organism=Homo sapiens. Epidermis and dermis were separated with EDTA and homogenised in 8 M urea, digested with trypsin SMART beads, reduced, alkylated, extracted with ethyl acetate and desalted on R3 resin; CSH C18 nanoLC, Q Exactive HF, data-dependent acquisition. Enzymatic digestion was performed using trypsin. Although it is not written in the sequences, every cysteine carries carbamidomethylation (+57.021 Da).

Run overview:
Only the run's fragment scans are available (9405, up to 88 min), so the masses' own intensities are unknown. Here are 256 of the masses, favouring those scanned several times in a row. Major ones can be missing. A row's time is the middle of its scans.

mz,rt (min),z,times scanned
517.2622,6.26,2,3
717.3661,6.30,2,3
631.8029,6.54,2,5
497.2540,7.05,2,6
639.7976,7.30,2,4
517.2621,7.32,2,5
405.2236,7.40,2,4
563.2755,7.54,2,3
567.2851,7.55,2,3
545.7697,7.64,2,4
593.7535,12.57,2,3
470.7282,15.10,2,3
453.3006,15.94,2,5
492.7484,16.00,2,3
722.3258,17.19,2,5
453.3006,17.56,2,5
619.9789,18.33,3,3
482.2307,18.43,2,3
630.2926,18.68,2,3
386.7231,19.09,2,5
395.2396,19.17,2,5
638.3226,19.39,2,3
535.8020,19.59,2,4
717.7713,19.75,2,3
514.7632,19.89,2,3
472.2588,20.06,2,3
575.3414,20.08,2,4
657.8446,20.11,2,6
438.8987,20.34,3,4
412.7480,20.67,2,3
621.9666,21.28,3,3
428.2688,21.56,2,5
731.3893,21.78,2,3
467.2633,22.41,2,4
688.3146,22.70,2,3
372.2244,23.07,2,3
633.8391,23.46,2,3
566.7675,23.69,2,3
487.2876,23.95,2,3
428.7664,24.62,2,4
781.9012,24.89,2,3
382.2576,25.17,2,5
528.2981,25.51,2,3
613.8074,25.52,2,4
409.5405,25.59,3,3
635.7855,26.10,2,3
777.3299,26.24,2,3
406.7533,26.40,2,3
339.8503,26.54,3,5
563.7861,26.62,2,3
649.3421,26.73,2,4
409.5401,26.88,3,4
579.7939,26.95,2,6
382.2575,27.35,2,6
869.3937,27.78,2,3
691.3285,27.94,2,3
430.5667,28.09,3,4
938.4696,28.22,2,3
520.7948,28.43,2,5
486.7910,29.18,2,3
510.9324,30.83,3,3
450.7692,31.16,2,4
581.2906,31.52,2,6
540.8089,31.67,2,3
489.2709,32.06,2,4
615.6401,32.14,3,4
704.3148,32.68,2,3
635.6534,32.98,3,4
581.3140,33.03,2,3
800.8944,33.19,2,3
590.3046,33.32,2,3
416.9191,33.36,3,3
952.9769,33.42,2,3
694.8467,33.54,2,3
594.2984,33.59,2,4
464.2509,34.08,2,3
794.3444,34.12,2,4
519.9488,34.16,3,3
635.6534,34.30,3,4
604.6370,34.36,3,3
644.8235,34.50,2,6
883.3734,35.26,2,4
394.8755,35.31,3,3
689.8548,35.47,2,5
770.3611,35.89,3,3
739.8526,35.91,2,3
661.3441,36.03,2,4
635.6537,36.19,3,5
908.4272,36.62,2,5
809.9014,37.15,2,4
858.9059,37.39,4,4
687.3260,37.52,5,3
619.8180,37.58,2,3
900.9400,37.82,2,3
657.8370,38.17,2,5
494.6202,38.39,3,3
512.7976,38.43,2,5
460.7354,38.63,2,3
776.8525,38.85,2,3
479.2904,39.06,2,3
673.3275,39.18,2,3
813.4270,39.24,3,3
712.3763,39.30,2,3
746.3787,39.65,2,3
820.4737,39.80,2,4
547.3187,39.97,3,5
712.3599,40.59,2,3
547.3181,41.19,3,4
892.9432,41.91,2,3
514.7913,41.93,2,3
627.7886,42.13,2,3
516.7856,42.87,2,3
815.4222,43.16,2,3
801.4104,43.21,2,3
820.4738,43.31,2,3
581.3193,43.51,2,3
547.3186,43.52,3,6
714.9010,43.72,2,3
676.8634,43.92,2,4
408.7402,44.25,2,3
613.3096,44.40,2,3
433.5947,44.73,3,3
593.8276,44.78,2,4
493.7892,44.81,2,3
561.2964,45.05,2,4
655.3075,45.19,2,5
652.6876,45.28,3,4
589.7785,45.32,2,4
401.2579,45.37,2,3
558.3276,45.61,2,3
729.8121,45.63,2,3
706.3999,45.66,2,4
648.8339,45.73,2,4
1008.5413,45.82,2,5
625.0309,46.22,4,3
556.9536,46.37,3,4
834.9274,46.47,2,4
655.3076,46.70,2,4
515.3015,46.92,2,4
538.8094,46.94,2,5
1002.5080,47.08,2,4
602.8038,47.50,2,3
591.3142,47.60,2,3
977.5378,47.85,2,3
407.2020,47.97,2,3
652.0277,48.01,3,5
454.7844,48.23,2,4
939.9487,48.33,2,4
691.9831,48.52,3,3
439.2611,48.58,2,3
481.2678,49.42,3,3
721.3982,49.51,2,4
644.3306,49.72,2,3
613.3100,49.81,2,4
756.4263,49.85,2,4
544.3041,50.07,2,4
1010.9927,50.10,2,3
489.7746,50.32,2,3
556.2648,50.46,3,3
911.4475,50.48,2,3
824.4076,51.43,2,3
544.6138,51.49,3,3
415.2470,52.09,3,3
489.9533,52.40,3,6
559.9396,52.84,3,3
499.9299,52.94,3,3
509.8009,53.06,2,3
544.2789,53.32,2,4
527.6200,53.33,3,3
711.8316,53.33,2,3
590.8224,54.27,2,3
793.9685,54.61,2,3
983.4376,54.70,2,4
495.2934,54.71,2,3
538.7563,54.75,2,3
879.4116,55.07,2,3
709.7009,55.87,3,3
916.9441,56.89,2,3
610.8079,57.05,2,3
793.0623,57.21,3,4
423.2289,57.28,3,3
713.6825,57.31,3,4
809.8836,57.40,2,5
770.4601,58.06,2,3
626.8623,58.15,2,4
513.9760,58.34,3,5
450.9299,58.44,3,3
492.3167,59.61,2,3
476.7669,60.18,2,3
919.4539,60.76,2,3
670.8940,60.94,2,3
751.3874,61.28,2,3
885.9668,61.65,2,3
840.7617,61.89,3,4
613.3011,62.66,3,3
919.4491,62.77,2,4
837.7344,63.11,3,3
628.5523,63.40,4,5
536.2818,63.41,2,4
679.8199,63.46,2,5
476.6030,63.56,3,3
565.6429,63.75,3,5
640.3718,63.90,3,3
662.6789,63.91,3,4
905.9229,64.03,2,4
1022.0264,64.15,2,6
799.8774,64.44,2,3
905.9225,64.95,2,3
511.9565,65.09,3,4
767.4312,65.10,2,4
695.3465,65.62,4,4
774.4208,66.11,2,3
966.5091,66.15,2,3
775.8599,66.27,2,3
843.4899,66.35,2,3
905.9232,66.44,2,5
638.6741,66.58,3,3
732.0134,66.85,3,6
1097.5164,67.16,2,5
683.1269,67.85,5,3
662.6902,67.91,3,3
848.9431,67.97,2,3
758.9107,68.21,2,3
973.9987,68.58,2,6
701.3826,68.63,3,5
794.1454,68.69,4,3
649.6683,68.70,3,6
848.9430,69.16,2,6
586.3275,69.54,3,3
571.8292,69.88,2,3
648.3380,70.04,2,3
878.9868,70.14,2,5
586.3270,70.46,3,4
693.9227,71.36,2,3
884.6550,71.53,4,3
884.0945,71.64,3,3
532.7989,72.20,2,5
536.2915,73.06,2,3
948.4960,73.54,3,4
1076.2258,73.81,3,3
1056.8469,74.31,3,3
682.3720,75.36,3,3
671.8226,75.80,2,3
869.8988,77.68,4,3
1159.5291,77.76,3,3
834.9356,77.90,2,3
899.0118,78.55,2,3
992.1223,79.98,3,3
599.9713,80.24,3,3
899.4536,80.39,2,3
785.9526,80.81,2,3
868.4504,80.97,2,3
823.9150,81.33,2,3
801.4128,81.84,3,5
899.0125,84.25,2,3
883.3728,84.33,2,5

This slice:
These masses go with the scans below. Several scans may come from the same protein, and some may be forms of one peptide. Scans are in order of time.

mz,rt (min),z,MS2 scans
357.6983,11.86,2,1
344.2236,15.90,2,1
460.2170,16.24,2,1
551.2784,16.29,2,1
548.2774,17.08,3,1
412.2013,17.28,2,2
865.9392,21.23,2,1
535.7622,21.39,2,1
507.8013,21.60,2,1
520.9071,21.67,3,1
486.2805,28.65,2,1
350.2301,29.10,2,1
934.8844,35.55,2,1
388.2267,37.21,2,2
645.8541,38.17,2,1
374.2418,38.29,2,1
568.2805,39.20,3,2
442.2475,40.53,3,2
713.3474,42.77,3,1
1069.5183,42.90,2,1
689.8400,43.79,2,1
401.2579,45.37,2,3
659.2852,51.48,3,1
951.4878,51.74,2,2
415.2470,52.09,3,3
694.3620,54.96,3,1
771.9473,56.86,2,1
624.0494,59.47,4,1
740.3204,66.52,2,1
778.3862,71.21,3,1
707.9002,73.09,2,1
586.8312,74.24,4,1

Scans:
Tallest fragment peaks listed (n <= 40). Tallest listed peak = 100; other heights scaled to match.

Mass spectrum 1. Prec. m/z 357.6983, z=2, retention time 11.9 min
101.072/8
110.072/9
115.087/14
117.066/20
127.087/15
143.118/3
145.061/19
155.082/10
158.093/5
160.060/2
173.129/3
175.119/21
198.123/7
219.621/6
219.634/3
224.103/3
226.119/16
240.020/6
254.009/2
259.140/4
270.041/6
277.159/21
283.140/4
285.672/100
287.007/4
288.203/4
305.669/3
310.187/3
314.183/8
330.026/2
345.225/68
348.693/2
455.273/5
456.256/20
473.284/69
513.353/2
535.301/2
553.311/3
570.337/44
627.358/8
Assignments: 175.119 (y1), 345.225 (y3), 226.119 (b3), 283.140 (b4), 158.093 (y1-NH3), 101.072 (a2), 198.123 (a3), 348.693 (prec-H2O^2)
Leading candidate: GAPGSAVR
Estimated confidence: very likely

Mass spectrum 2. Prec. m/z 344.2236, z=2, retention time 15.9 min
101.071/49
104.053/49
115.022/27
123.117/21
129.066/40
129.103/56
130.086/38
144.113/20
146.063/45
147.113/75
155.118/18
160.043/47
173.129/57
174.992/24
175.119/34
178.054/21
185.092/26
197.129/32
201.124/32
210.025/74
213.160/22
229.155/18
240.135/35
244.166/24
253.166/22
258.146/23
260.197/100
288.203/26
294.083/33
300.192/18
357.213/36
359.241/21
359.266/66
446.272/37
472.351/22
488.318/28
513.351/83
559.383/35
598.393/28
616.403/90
Assignments: 147.113 (y1), 260.197 (y2), 359.266 (y3), 472.351 (y4), 559.383 (y5), 616.403 (y6), 129.066 (b2), 129.103 (y1-H2O), 130.086 (y1-NH3), 598.393 (y6-H2O), 300.192 (y6-NH3^2), 101.071 (a2), 240.135 (internal GSI-H2O), 258.146 (internal GSI), 357.213 (internal GSIV)
Leading candidate: AGSIVLK
Estimated confidence: near certain

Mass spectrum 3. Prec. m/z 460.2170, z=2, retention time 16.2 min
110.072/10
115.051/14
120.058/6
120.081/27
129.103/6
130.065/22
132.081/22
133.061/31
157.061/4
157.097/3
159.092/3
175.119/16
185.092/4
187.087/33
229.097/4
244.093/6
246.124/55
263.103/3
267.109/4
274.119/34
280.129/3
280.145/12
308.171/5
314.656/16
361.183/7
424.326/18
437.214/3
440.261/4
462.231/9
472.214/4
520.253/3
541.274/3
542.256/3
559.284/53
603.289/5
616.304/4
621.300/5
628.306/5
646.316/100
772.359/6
Assignments: 175.119 (y1), 361.183 (y3), 462.231 (y4), 559.284 (y5), 280.145 (y5^2), 646.316 (y6), 274.119 (b2), 541.274 (y5-H2O), 542.256 (y5-NH3), 628.306 (y6-H2O), 314.656 (y6-H2O^2), 246.124 (a2), 157.097 (internal SP-CO), 185.092 (internal SP), 159.092 (Imm-W)
Leading candidate: SWSPTGER
Estimated confidence: near certain

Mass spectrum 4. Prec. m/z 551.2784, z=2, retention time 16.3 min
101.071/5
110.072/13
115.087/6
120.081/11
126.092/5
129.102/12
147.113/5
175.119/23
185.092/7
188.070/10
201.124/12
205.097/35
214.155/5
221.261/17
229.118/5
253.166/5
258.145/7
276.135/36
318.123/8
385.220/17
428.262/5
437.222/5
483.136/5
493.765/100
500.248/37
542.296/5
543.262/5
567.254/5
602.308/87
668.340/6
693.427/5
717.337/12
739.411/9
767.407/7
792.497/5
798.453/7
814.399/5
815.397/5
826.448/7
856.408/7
Assignments: 175.119 (y1), 602.308 (y5), 717.337 (y6), 437.222 (y7^2), 493.765 (y8^2), 229.118 (b2), 385.220 (b3), 500.248 (b4), 668.340 (b6), 767.407 (b7), 318.123 (y2-NH3), 856.408 (y7-NH3), 201.124 (a2), 739.411 (a7)
Leading candidate: DLRDPAVCR
Estimated confidence: near certain

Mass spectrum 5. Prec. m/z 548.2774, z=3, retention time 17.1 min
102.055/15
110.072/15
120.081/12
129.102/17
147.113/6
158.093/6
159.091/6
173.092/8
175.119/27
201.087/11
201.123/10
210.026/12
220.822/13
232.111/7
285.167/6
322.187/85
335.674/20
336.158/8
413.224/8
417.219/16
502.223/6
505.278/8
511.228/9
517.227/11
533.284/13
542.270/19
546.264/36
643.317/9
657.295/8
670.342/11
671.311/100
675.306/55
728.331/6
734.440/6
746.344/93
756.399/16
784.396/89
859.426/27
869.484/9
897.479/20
Assignments: 175.119 (y1), 417.219 (y3), 546.264 (y4), 675.306 (y5), 746.344 (y6), 859.426 (y7), 285.167 (b2), 413.224 (b3), 542.270 (b4), 671.311 (b5), 336.158 (b5^2), 784.396 (b6), 897.479 (b7), 158.093 (y1-NH3), 657.295 (y5-H2O), 728.331 (y6-H2O), 643.317 (a5), 756.399 (a6), 869.484 (a7), 173.092 (internal AE-CO), 201.087 (internal AE), 102.055 (Imm-E)
Leading candidate: RQQEELLAEENQR
Estimated confidence: near certain

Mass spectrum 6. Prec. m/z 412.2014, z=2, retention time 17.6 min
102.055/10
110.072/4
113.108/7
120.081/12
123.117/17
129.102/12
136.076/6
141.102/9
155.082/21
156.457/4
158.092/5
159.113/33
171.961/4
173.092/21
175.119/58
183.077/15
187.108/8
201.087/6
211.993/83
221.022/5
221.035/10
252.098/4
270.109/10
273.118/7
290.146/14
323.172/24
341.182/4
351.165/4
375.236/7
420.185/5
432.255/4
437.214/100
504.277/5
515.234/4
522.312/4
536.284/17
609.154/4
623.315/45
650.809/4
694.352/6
Assignments: 175.119 (y1), 290.146 (y2), 437.214 (y3), 536.284 (y4), 623.315 (y5), 694.352 (y6), 201.087 (b2), 158.092 (y1-NH3), 273.118 (y2-NH3), 420.185 (y3-NH3), 183.077 (b2-H2O), 270.109 (b3-H2O), 102.055 (a1), 173.092 (a2), 159.113 (internal SV-CO), 187.108 (internal SV), 120.081 (Imm-F)
Leading candidate: EASVFDR
Estimated confidence: near certain

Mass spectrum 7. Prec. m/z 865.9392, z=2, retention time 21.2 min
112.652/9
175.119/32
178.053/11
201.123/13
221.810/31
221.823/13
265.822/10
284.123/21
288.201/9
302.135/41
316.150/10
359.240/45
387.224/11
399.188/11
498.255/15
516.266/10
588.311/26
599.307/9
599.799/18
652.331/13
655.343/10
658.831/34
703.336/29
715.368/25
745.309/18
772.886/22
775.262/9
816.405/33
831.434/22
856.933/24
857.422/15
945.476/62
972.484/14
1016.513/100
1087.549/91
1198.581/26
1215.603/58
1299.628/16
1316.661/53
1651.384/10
Assignments: 175.119 (y1), 703.336 (y7), 816.405 (y8), 945.476 (y9), 1016.513 (y10), 715.368 (b7), 856.933 (prec-H2O^2), 857.422 (prec-NH3^2)
Leading candidate: TGSAELRAEITGPDGTR
Estimated confidence: very likely

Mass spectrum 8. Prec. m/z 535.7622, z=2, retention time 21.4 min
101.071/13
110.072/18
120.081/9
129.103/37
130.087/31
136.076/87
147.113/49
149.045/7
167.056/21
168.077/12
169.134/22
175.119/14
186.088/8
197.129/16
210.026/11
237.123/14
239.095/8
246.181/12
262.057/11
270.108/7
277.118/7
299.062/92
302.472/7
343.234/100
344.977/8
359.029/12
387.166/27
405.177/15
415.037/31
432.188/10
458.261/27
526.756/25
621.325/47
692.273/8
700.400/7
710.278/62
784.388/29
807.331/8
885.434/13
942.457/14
Assignments: 147.113 (y1), 246.181 (y2), 343.234 (y3), 458.261 (y4), 621.325 (y5), 784.388 (y6), 885.434 (y7), 942.457 (y8), 186.088 (b2), 129.103 (y1-H2O), 130.087 (y1-NH3), 168.077 (b2-H2O), 270.108 (b3-NH3), 432.188 (b4-H2O), 710.278 (b6-H2O), 807.331 (b7-H2O), 101.071 (a1), 526.756 (prec-H2O^2), 169.134 (internal PV-CO), 197.129 (internal PV), 136.076 (Imm-Y)
Leading candidate: QGTYYDPVK
Estimated confidence: near certain

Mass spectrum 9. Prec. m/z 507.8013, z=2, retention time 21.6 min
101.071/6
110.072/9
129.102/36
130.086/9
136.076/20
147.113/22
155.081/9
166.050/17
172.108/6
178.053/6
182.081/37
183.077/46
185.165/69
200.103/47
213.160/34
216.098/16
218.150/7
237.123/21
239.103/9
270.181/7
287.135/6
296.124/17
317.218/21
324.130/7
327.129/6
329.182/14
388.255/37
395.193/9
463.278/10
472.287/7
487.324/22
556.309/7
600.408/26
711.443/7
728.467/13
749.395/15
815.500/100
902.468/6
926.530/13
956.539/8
Assignments: 147.113 (y1), 317.218 (y3), 388.255 (y4), 487.324 (y5), 600.408 (y6), 728.467 (y7), 815.500 (y8), 472.287 (y9^2), 200.103 (b2), 287.135 (b3), 129.102 (y1-H2O), 130.086 (y1-NH3), 711.443 (y7-NH3), 926.530 (y9-NH3), 463.278 (y9-H2O^2), 183.077 (b2-NH3), 172.108 (a2), 185.165 (internal LV-CO), 213.160 (internal LV), 216.098 (internal QS), 329.182 (internal SQL), 101.071 (Imm-Q)
Leading candidate: AQSQLVAGIK
Estimated confidence: near certain

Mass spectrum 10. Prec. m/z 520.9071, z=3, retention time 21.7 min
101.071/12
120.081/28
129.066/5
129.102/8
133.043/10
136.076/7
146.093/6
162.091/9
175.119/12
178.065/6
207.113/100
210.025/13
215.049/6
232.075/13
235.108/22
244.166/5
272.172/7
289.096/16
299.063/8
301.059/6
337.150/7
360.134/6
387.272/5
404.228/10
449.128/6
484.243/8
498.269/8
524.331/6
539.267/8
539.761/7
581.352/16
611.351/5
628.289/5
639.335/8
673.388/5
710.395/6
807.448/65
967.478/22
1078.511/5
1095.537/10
Assignments: 175.119 (y1), 387.272 (y3), 524.331 (y4), 581.352 (y5), 710.395 (y6), 807.448 (y7), 404.228 (y7^2), 967.478 (y8), 484.243 (y8^2), 1095.537 (y9), 628.289 (y10^2), 235.108 (b2), 1078.511 (y9-NH3), 539.267 (y9-H2O^2), 539.761 (y9-NH3^2), 207.113 (a2), 232.075 (internal AC), 289.096 (internal CQ), 360.134 (internal ACQ), 449.128 (internal CQC), 101.071 (Imm-Q), 120.081 (Imm-F), 133.043 (Imm-C(cam))
Leading candidate: SFACQCPEGHVLR
Estimated confidence: near certain

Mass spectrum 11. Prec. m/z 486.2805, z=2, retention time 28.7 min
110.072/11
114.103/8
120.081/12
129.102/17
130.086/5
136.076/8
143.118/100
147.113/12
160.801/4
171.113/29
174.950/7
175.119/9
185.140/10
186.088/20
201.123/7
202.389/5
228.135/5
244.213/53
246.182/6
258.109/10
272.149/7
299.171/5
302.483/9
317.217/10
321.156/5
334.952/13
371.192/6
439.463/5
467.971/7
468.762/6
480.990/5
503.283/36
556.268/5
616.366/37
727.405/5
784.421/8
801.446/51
Assignments: 147.113 (y1), 246.182 (y2), 317.217 (y3), 503.283 (y5), 616.366 (y6), 801.446 (y8), 171.113 (b2), 228.135 (b3), 129.102 (y1-H2O), 130.086 (y1-NH3), 727.405 (y7-NH3), 784.421 (y8-NH3), 143.118 (a2), 186.088 (internal GQ), 258.109 (internal GEA), 299.171 (internal LGQ), 371.192 (internal LGEA)
Leading candidate: GLGQLGEAVK
Estimated confidence: near certain

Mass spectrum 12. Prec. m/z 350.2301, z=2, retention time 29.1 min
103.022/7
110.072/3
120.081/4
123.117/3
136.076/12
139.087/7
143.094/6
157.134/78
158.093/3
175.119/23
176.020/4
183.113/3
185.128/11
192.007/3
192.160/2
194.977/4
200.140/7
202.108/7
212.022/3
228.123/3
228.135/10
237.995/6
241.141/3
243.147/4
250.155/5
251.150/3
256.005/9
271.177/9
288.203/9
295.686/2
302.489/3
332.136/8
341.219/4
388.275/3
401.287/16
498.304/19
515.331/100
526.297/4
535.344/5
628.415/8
Assignments: 175.119 (y1), 288.203 (y2), 401.287 (y3), 515.331 (y5), 628.415 (y6), 185.128 (b2), 158.093 (y1-NH3), 271.177 (y2-NH3), 498.304 (y5-NH3), 157.134 (a2), 228.135 (internal LGG), 341.219 (internal LGGL)
Leading candidate: ALGGLLR
Estimated confidence: near certain

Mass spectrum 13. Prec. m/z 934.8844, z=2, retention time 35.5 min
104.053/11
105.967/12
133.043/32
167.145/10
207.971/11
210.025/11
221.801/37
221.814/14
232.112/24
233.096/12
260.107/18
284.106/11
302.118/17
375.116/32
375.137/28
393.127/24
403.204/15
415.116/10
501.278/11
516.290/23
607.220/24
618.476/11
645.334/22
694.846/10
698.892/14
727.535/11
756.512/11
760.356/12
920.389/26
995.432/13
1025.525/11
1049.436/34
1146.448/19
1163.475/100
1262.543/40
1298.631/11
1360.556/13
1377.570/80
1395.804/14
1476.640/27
Assignments: 403.204 (y3), 516.290 (y4), 645.334 (y5), 760.356 (y6), 920.389 (y7), 1049.436 (y8), 1163.475 (y9), 1262.543 (y10), 1377.570 (y11), 1476.640 (y12), 233.096 (b2), 393.127 (b3), 607.220 (b5), 1146.448 (y9-NH3), 1360.556 (y11-NH3), 375.116 (b3-H2O), 232.112 (internal CV-CO), 260.107 (internal CV), 104.053 (Imm-M), 133.043 (Imm-C(cam))
Leading candidate: MTCVDVNECDELNNR
Estimated confidence: near certain

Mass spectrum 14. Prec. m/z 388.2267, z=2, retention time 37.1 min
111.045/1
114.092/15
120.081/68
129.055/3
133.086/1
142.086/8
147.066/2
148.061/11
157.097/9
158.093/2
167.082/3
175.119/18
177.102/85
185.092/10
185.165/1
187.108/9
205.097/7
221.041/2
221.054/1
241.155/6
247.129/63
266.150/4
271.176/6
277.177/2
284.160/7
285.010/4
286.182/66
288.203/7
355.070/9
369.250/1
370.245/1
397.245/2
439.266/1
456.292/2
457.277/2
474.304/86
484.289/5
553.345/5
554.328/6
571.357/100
Assignments: 175.119 (y1), 288.203 (y2), 474.304 (y4), 571.357 (y5), 286.182 (y5^2), 205.097 (b2), 158.093 (y1-NH3), 271.176 (y2-NH3), 370.245 (y3-NH3), 456.292 (y4-H2O), 457.277 (y4-NH3), 553.345 (y5-H2O), 554.328 (y5-NH3), 277.177 (y5-H2O^2), 177.102 (a2), 157.097 (internal PS-CO), 167.082 (internal PS-H2O), 185.092 (internal PS), 187.108 (internal SV), 266.150 (internal PSV-H2O), 284.160 (internal PSV), 397.245 (internal PSVL), 120.081 (Imm-F)
Leading candidate: GFPSVLR
Estimated confidence: very likely

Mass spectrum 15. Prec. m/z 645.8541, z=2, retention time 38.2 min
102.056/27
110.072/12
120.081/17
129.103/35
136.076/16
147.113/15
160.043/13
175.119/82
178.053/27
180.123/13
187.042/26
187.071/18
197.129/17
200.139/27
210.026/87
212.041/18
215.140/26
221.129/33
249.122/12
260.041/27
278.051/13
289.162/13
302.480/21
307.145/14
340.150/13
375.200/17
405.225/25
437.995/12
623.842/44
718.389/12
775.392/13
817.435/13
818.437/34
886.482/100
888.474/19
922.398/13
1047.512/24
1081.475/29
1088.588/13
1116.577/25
Assignments: 175.119 (y1), 718.389 (y6), 886.482 (y8), 249.122 (b2), 405.225 (b3), 775.392 (b7), 888.474 (b8), 1116.577 (b10), 221.129 (a2), 1088.588 (a10), 102.056 (Imm-E), 120.081 (Imm-F)
Leading candidate: TFRPAAMLVER
Estimated confidence: near certain

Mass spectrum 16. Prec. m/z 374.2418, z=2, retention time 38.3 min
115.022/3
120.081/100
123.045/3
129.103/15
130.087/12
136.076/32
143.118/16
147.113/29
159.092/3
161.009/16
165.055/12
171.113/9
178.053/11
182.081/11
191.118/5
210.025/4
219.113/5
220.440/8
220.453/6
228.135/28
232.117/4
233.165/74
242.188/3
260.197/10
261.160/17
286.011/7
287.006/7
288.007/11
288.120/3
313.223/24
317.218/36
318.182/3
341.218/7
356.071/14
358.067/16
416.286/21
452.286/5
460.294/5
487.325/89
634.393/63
Assignments: 147.113 (y1), 260.197 (y2), 317.218 (y3), 416.286 (y4), 487.325 (y5), 634.393 (y6), 261.160 (b2), 129.103 (y1-H2O), 130.087 (y1-NH3), 242.188 (y2-H2O), 233.165 (a2), 143.118 (internal AV-CO), 171.113 (internal AV), 191.118 (internal FA-CO), 219.113 (internal FA), 228.135 (internal AVG), 318.182 (internal FAV), 341.218 (internal AVGI), 120.081 (Imm-F)
Leading candidate: LFAVGIK
Estimated confidence: near certain

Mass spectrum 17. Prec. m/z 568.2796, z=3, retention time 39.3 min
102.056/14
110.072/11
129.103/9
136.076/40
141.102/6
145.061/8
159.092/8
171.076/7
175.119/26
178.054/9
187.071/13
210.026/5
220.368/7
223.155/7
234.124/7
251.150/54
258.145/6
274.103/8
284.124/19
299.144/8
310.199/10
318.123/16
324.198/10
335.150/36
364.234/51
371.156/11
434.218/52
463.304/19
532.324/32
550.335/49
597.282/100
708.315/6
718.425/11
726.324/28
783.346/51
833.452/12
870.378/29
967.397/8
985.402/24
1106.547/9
Assignments: 175.119 (y1), 335.150 (y2), 434.218 (y3), 597.282 (y4), 299.144 (y4^2), 726.324 (y5), 783.346 (y6), 870.378 (y7), 985.402 (y8), 251.150 (b2), 364.234 (b3), 463.304 (b4), 550.335 (b5), 324.198 (b6^2), 718.425 (b7), 833.452 (b8), 1106.547 (b11), 318.123 (y2-NH3), 708.315 (y5-H2O), 967.397 (y8-H2O), 532.324 (b5-H2O), 223.155 (a2), 145.061 (internal SG), 187.071 (internal AD), 274.103 (internal ADS), 284.124 (internal PAD), 371.156 (internal SPAD), 102.056 (Imm-E), 110.072 (Imm-H), 136.076 (Imm-Y)
Leading candidate: LHLVSPADSGEYVCR
Estimated confidence: near certain

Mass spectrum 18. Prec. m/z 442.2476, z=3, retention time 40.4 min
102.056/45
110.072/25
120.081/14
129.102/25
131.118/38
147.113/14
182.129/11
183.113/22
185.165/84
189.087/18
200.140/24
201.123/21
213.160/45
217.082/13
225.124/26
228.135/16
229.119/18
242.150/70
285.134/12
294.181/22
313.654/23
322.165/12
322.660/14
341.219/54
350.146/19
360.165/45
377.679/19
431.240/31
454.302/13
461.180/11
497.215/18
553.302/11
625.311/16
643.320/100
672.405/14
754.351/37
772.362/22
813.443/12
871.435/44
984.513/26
Assignments: 147.113 (y1), 294.181 (y2), 431.240 (y3), 643.320 (y5), 322.165 (y5^2), 772.362 (y6), 871.435 (y7), 984.513 (y8), 242.150 (b2), 341.219 (b3), 454.302 (b4), 129.102 (y1-H2O), 625.311 (y5-H2O), 313.654 (y5-NH3^2), 754.351 (y6-H2O), 377.679 (y6-H2O^2), 225.124 (b2-NH3), 185.165 (internal VL-CO), 200.140 (internal QV-CO), 201.123 (internal VE-CO), 213.160 (internal VL), 228.135 (internal QV), 229.119 (internal VE), 285.134 (internal HF), 350.146 (internal PDH), 497.215 (internal PDHF), 102.056 (Imm-E), 110.072 (Imm-H), 120.081 (Imm-F)
Leading candidate: IQVLVEPDHFK
Estimated confidence: near certain

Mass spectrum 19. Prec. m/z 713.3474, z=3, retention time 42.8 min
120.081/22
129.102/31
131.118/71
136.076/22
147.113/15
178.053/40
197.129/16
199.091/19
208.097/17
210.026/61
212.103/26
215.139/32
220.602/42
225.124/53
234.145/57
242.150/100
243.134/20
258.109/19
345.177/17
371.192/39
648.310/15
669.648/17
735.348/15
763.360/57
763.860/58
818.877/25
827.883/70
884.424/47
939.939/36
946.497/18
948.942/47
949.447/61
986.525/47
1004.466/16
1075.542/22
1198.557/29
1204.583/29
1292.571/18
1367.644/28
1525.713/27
Assignments: 147.113 (y1), 234.145 (y2), 946.497 (y8), 1075.542 (y9), 1204.583 (y10), 1367.644 (y11), 1525.713 (y13), 763.360 (y13^2), 827.883 (y14^2), 884.424 (y15^2), 948.942 (y16^2), 242.150 (b2), 371.192 (b3), 129.102 (y1-H2O), 345.177 (y3-H2O), 818.877 (y14-H2O^2), 939.939 (y16-H2O^2), 1004.466 (y17-NH3^2), 225.124 (b2-NH3), 215.139 (internal EL-CO), 243.134 (internal EL), 258.109 (internal QE), 136.076 (Imm-Y), 763.860 (y13^2 isotope), 949.447 (y16^2 isotope)
Leading candidate: LQELEGTYEENERALESK
Estimated confidence: near certain

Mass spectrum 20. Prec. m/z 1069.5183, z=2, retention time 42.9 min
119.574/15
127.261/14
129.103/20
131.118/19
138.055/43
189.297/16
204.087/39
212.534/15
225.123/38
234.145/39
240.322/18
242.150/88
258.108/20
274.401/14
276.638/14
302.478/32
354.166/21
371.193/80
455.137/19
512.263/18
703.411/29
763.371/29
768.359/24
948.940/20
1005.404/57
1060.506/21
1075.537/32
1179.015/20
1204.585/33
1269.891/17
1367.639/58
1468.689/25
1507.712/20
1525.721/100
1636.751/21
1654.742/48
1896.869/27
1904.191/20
The same neutral mass as scan 19, at another charge and at about the same time. The peaks in common include that scan's b3, y2, y9, y10, y11, y13, y13^2 and y16^2.
Assignments: 234.145 (y2), 703.411 (y6), 1075.537 (y9), 1204.585 (y10), 1367.639 (y11), 1468.689 (y12), 1525.721 (y13), 763.371 (y13^2), 1654.742 (y14), 1896.869 (y16), 948.940 (y16^2), 242.150 (b2), 371.193 (b3), 129.103 (y1-H2O), 1507.712 (y13-H2O), 1636.751 (y14-H2O), 225.123 (b2-NH3), 354.166 (b3-NH3), 1060.506 (prec-H2O^2), 258.108 (internal QE)
Leading candidate: LQELEGTYEENERALESK
Estimated confidence: near certain

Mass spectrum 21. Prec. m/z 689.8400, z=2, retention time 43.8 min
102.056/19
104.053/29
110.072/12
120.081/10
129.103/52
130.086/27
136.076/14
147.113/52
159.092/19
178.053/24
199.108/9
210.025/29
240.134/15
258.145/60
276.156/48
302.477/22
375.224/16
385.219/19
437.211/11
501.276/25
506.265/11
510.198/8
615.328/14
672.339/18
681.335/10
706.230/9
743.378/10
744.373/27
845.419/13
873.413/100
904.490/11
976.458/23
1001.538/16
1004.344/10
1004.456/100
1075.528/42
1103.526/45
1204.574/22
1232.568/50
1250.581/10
Assignments: 147.113 (y1), 276.156 (y2), 375.224 (y3), 506.265 (y4), 385.219 (b3), 615.328 (b5), 744.373 (b6), 873.413 (b7), 437.211 (b7^2), 1004.456 (b8), 1103.526 (b9), 1232.568 (b10), 129.103 (y1-H2O), 130.086 (y1-NH3), 258.145 (y2-H2O), 976.458 (y8-H2O), 845.419 (a7), 1075.528 (a9), 1204.574 (a10), 102.056 (Imm-E), 104.053 (Imm-M)
Leading candidate: RLDVMEEMVEK
Estimated confidence: near certain

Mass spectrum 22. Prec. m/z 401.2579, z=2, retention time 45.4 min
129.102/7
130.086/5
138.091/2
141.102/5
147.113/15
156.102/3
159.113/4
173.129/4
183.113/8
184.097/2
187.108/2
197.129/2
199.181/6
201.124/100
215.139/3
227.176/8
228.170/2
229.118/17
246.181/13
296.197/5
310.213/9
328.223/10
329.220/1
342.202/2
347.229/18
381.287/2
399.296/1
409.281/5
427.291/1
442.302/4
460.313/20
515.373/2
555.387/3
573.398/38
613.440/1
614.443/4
Assignments: 147.113 (y1), 246.181 (y2), 347.229 (y3), 460.313 (y4), 573.398 (y5), 229.118 (b2), 342.202 (b3), 129.102 (y1-H2O), 130.086 (y1-NH3), 228.170 (y2-H2O), 329.220 (y3-H2O), 442.302 (y4-H2O), 555.387 (y5-H2O), 201.124 (a2), 197.129 (internal LT-H2O), 199.181 (internal LL-CO), 215.139 (internal LT), 227.176 (internal LL), 310.213 (internal LLT-H2O), 328.223 (internal LLT), 427.291 (internal LLTV)
Leading candidate: DLLLTVK
Estimated confidence: near certain

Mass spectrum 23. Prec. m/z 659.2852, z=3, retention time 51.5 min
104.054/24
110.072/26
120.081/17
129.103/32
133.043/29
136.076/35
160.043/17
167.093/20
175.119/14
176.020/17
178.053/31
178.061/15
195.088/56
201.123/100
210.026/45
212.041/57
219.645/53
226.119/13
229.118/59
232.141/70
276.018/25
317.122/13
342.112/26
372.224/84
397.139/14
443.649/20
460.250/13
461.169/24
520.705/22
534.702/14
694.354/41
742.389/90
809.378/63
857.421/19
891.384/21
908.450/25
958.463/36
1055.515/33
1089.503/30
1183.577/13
Assignments: 175.119 (y1), 232.141 (y2), 460.250 (y4), 694.354 (y6), 809.378 (y7), 908.450 (y8), 1055.515 (y9), 1183.577 (y10), 891.384 (y15^2), 195.088 (b2), 317.122 (b6^2), 397.139 (b7^2), 461.169 (b8^2), 534.702 (b9^2), 167.093 (a2), 110.072 (Imm-H), 120.081 (Imm-F), 133.043 (Imm-C(cam))
Leading candidate: GHGEDHCQFVDSFLDGR
Estimated confidence: near certain

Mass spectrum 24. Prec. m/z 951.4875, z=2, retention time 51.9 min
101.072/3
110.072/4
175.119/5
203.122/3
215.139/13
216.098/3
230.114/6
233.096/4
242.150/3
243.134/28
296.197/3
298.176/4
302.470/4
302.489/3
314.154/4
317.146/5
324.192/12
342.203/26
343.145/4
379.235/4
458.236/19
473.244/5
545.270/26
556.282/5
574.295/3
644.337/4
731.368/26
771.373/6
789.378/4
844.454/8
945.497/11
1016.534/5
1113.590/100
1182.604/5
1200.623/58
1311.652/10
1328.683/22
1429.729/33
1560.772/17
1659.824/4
Assignments: 1429.729 (y12), 1560.772 (y13), 342.203 (b3), 473.244 (b4), 1182.604 (b10), 771.373 (b13^2), 324.192 (b3-H2O), 110.072 (Imm-H)
Leading candidate: ILDMESRHISETETLK
Estimated confidence: very likely

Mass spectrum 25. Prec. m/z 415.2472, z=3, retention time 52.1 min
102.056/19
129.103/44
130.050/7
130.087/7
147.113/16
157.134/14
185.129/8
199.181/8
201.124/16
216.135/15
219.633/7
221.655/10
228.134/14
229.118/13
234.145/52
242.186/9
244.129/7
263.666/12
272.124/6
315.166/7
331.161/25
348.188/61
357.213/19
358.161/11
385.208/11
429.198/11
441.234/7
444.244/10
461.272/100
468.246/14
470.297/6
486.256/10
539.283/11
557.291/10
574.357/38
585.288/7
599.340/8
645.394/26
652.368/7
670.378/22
Assignments: 147.113 (y1), 234.145 (y2), 348.188 (y3), 461.272 (y4), 574.357 (y5), 645.394 (y6), 242.186 (b2), 357.213 (b3), 470.297 (b4), 599.340 (b5), 670.378 (b6), 129.103 (y1-H2O), 130.087 (y1-NH3), 216.135 (y2-H2O), 331.161 (y3-NH3), 444.244 (y4-NH3), 652.368 (b6-H2O), 157.134 (internal AL-CO), 185.129 (internal AL), 201.124 (internal DL-CO), 228.134 (internal LN), 229.118 (internal DL), 244.129 (internal KD), 315.166 (internal LNS), 358.161 (internal DLE), 429.198 (internal DLEA), 486.256 (internal KDLE), 102.056 (Imm-E)
Leading candidate: LKDLEALLNSK
Estimated confidence: near certain

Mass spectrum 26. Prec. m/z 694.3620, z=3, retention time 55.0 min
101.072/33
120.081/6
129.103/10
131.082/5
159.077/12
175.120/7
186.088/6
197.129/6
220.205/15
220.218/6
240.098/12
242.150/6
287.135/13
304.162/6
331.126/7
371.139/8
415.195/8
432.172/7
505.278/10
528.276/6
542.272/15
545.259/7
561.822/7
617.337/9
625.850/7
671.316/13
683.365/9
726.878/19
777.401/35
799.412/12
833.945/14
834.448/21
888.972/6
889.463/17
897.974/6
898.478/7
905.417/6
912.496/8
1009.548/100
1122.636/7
Assignments: 175.120 (y1), 542.272 (y4), 671.316 (y5), 799.412 (y6), 912.496 (y7), 1009.548 (y8), 505.278 (y8^2), 1122.636 (y9), 561.822 (y9^2), 625.850 (y10^2), 683.365 (y11^2), 726.878 (y12^2), 777.401 (y13^2), 833.945 (y14^2), 897.974 (y15^2), 159.077 (b2), 287.135 (b3), 415.195 (b4), 528.276 (b5), 617.337 (y10-NH3^2), 888.972 (y15-H2O^2), 889.463 (y15-NH3^2), 131.082 (a2), 186.088 (internal GQ), 242.150 (internal QL), 331.126 (internal SDQ), 432.172 (internal TSDQ), 101.072 (Imm-Q), 120.081 (Imm-F), 834.448 (y14^2 isotope), 898.478 (y15^2 isotope)
Leading candidate: TGQQLTSDQLPIKEGYFR
Estimated confidence: near certain

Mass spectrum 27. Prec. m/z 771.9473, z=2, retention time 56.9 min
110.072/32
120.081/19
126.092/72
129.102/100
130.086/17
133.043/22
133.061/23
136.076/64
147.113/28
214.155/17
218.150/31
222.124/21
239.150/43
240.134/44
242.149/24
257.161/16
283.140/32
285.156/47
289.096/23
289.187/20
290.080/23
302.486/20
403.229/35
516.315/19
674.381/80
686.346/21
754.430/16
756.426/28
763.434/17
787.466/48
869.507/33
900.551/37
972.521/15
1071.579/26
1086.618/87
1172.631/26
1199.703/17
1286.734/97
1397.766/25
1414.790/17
Assignments: 147.113 (y1), 218.150 (y2), 289.187 (y3), 403.229 (y4), 516.315 (y5), 674.381 (y7), 787.466 (y8), 900.551 (y9), 1086.618 (y11), 1199.703 (y12), 1286.734 (y13), 1414.790 (y14), 257.161 (b2), 756.426 (b7), 869.507 (b8), 129.102 (y1-H2O), 130.086 (y1-NH3), 1397.766 (y14-NH3), 239.150 (b2-H2O), 240.134 (b2-NH3), 763.434 (prec-NH3^2)
Leading candidate: KQSLGELIGTLNAAK
Estimated confidence: near certain

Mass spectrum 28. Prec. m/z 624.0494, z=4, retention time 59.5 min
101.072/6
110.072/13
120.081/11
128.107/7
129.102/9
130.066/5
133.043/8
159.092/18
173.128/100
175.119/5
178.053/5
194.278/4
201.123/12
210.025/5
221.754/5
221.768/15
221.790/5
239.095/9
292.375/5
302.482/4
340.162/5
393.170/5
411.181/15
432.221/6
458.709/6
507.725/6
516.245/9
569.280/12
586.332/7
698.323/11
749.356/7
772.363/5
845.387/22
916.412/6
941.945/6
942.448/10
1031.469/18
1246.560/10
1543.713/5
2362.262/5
Assignments: 175.119 (y1), 432.221 (y3), 569.280 (y4), 698.323 (y5), 845.387 (y6), 1031.469 (y7), 516.245 (y7^2), 1246.560 (y9), 1543.713 (y12), 772.363 (y12^2), 941.945 (y15^2), 201.123 (b2), 507.725 (y7-NH3^2), 173.128 (a2), 340.162 (internal PQN), 411.181 (internal CIH), 101.072 (Imm-Q), 110.072 (Imm-H), 120.081 (Imm-F), 133.043 (Imm-C(cam)), 159.092 (Imm-W), 942.448 (y15^2 isotope)
Leading candidate: SICIHPQNPSLSQWFEHQER
Estimated confidence: near certain

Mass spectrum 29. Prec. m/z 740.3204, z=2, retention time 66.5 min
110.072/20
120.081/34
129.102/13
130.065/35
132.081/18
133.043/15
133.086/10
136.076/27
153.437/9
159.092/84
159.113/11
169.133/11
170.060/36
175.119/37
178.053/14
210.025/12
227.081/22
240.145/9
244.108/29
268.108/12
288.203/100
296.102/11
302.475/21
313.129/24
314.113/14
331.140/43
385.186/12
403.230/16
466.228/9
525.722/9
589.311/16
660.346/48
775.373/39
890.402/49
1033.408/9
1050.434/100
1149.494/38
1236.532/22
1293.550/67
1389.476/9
Assignments: 175.119 (y1), 288.203 (y2), 403.230 (y3), 589.311 (y4), 660.346 (y5), 775.373 (y6), 890.402 (y7), 1050.434 (y8), 525.722 (y8^2), 1149.494 (y9), 1236.532 (y10), 1293.550 (y11), 244.108 (b2), 331.140 (b3), 1033.408 (y8-NH3), 313.129 (b3-H2O), 133.043 (Imm-C(cam)), 159.092 (Imm-W)
Leading candidate: WGSVCDDAWDLR
Estimated confidence: near certain

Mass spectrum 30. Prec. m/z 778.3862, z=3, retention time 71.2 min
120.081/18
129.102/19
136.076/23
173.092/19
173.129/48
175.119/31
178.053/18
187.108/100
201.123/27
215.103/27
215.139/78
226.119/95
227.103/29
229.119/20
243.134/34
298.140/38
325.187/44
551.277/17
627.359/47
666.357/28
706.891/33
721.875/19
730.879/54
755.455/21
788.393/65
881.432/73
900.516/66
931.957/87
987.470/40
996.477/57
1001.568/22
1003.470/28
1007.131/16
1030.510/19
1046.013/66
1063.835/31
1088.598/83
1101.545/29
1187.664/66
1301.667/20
Assignments: 175.119 (y1), 666.357 (y12^2), 730.879 (y13^2), 788.393 (y14^2), 881.432 (y15^2), 931.957 (y16^2), 996.477 (y17^2), 1046.013 (y18^2), 243.134 (b2), 721.875 (y13-H2O^2), 987.470 (y17-H2O^2), 215.139 (a2), 120.081 (Imm-F)
Leading candidate: EIVETWDESSGSFLPVPERR
Estimated confidence: very likely
Probably mixed in: DVTVTAIGIGDMFHEKHESENLYSIACDKPQQVR/5 at m/z 778.38, with 215.103 (b2), 627.359 (y5), 755.455 (y6), 1030.510 (y8), 1101.545 (y9), 1301.667 (y11)

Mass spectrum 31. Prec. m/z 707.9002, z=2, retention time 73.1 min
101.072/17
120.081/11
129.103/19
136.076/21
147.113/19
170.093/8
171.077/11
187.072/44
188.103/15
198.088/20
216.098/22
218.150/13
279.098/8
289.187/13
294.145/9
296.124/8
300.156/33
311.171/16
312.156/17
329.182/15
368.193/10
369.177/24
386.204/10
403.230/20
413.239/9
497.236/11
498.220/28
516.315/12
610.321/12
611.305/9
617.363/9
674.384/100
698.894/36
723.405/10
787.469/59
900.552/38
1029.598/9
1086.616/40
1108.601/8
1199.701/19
Relative to scan 27, the neutral mass is about 128.09 Da lighter. The peaks in common include scan 27's y3, y4, y5, y7, y8, y9, y11 and y12.
Assignments: 147.113 (y1), 218.150 (y2), 289.187 (y3), 403.230 (y4), 516.315 (y5), 617.363 (y6), 674.384 (y7), 787.469 (y8), 900.552 (y9), 1029.598 (y10), 1086.616 (y11), 1199.701 (y12), 216.098 (b2), 329.182 (b3), 386.204 (b4), 129.103 (y1-H2O), 198.088 (b2-H2O), 311.171 (b3-H2O), 312.156 (b3-NH3), 368.193 (b4-H2O), 369.177 (b4-NH3), 497.236 (b5-H2O), 498.220 (b5-NH3), 610.321 (b6-H2O), 611.305 (b6-NH3), 723.405 (b7-H2O), 1108.601 (b11-H2O), 101.072 (a1), 188.103 (a2), 698.894 (prec-H2O^2), 187.072 (internal GE), 300.156 (internal LGE), 413.239 (internal LGEL)
Leading candidate: QSLGELIGTLNAAK
Estimated confidence: near certain

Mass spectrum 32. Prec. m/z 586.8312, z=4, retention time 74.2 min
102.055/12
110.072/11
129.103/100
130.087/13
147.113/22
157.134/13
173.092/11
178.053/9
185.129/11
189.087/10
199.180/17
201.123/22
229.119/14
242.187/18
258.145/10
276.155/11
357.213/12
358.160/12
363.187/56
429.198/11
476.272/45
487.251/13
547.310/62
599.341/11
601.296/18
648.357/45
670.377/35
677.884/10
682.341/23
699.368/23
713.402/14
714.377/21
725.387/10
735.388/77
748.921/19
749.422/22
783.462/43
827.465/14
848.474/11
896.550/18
Compared with scan 25, this peptide measures about 1100.58 Da heavier. The peaks in common include scan 25's b2, b3, b5, b6 and y1.
Assignments: 147.113 (y1), 276.155 (y2), 363.187 (y3), 476.272 (y4), 547.310 (y5), 648.357 (y6), 735.388 (y7), 848.474 (y8), 242.187 (b2), 357.213 (b3), 599.341 (b5), 670.377 (b6), 783.462 (b7), 896.550 (b8), 677.884 (b12^2), 713.402 (b13^2), 748.921 (b14^2), 129.103 (y1-H2O), 130.087 (y1-NH3), 258.145 (y2-H2O), 173.092 (y3-H2O^2), 157.134 (internal AL-CO), 185.129 (internal AL), 189.087 (internal ST), 201.123 (internal LS), 229.119 (internal DL), 358.160 (internal DLE), 429.198 (internal DLEA), 102.055 (Imm-E), 749.422 (b14^2 isotope)
Leading candidate: LKDLEALLNSKEAALSTALSEK
Estimated confidence: near certain

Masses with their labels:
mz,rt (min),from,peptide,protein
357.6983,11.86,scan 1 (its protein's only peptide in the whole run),GAPGSAVR,PI4K2B (rests on one peptide)
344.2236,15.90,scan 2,AGSIVLK,ARPC5
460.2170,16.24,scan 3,SWSPTGER,CD34
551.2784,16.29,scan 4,DLRDPAVCR,LAMB2
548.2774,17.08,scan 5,RQQEELLAEENQR,PLEC
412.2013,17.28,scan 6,EASVFDR,MXRA5
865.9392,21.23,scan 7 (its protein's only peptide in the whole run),TGSAELRAEITGPDGTR,TRIM3 (rests on one peptide)
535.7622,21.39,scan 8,QGTYYDPVK,LTBP1
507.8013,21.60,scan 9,AQSQLVAGIK,CST6
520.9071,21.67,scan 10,SFACQCPEGHVLR,MATN2
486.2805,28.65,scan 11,GLGQLGEAVK,SSC5D
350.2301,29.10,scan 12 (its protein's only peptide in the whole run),ALGGLLR,NECAB2 (rests on one peptide)
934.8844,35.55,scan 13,MTCVDVNECDELNNR,LTBP1
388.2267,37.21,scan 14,GFPSVLR,IGHM (or a close relative)
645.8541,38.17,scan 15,TFRPAAMLVER,LAMB2 (or a close relative)
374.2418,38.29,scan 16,LFAVGIK,COL7A1
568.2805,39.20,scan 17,LHLVSPADSGEYVCR,HSPG2
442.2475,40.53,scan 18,IQVLVEPDHFK,LGALS3
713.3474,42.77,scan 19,LQELEGTYEENERALESK,LAMB2
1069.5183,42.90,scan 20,LQELEGTYEENERALESK,LAMB2
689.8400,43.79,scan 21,RLDVMEEMVEK,PLAC9
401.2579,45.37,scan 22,DLLLTVK,FBLN1 (or a close relative)
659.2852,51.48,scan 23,GHGEDHCQFVDSFLDGR,ABI3BP
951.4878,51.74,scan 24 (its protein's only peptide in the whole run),ILDMESRHISETETLK,AKAP9 (rests on one peptide)
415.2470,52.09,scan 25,LKDLEALLNSK,LMNA
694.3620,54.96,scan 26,TGQQLTSDQLPIKEGYFR,ABI3BP
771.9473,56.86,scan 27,KQSLGELIGTLNAAK,TPI1
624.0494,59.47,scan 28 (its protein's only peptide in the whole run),SICIHPQNPSLSQWFEHQER,CCL27 (rests on one peptide)
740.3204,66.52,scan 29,WGSVCDDAWDLR,SSC5D
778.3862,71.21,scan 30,EIVETWDESSGSFLPVPERR,COL7A1
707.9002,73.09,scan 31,QSLGELIGTLNAAK,TPI1
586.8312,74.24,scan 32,LKDLEALLNSKEAALSTALSEK,LMNA

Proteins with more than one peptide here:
- Scans 4, 15, 19 and 20: 3 peptides of Laminin subunit beta-2 (LAMB2, P55268). These scans cover residues 154-164, 400-408 and 1752-1769 of its 1798 residues. 1 of the peptides could also come from a close relative.
- Scans 8 and 13: 2 peptides of Latent-transforming growth factor beta-binding protein 1 (LTBP1, Q14766). These scans cover residues 1454-1462 and 1658-1672 of its 1721 residues.
- Scans 11 and 29: 2 peptides of Soluble scavenger receptor cysteine-rich domain-containing protein SSC5D (SSC5D, A1L4H1). These scans cover residues 325-336 and 1534-1543 of its 1573 residues.
- Scans 16 and 30: 2 peptides of Collagen alpha-1(VII) chain (COL7A1, Q02388). These scans cover residues 170-176 and 1958-1977 of its 2944 residues.
- Scans 23 and 26: 2 peptides of Target of Nesh-SH3 (ABI3BP, Q7Z7G0). These scans cover residues 1000-1034 of its 1068 residues.
- Scans 25 and 32: 2 peptides of Prelamin-A/C (LMNA, P02545). These scans cover residues 134-155 of its 664 residues.
- Scans 27 and 31: 2 peptides of Triosephosphate isomerase (TPI1, P60174). These scans cover residues 19-33 of its 249 residues.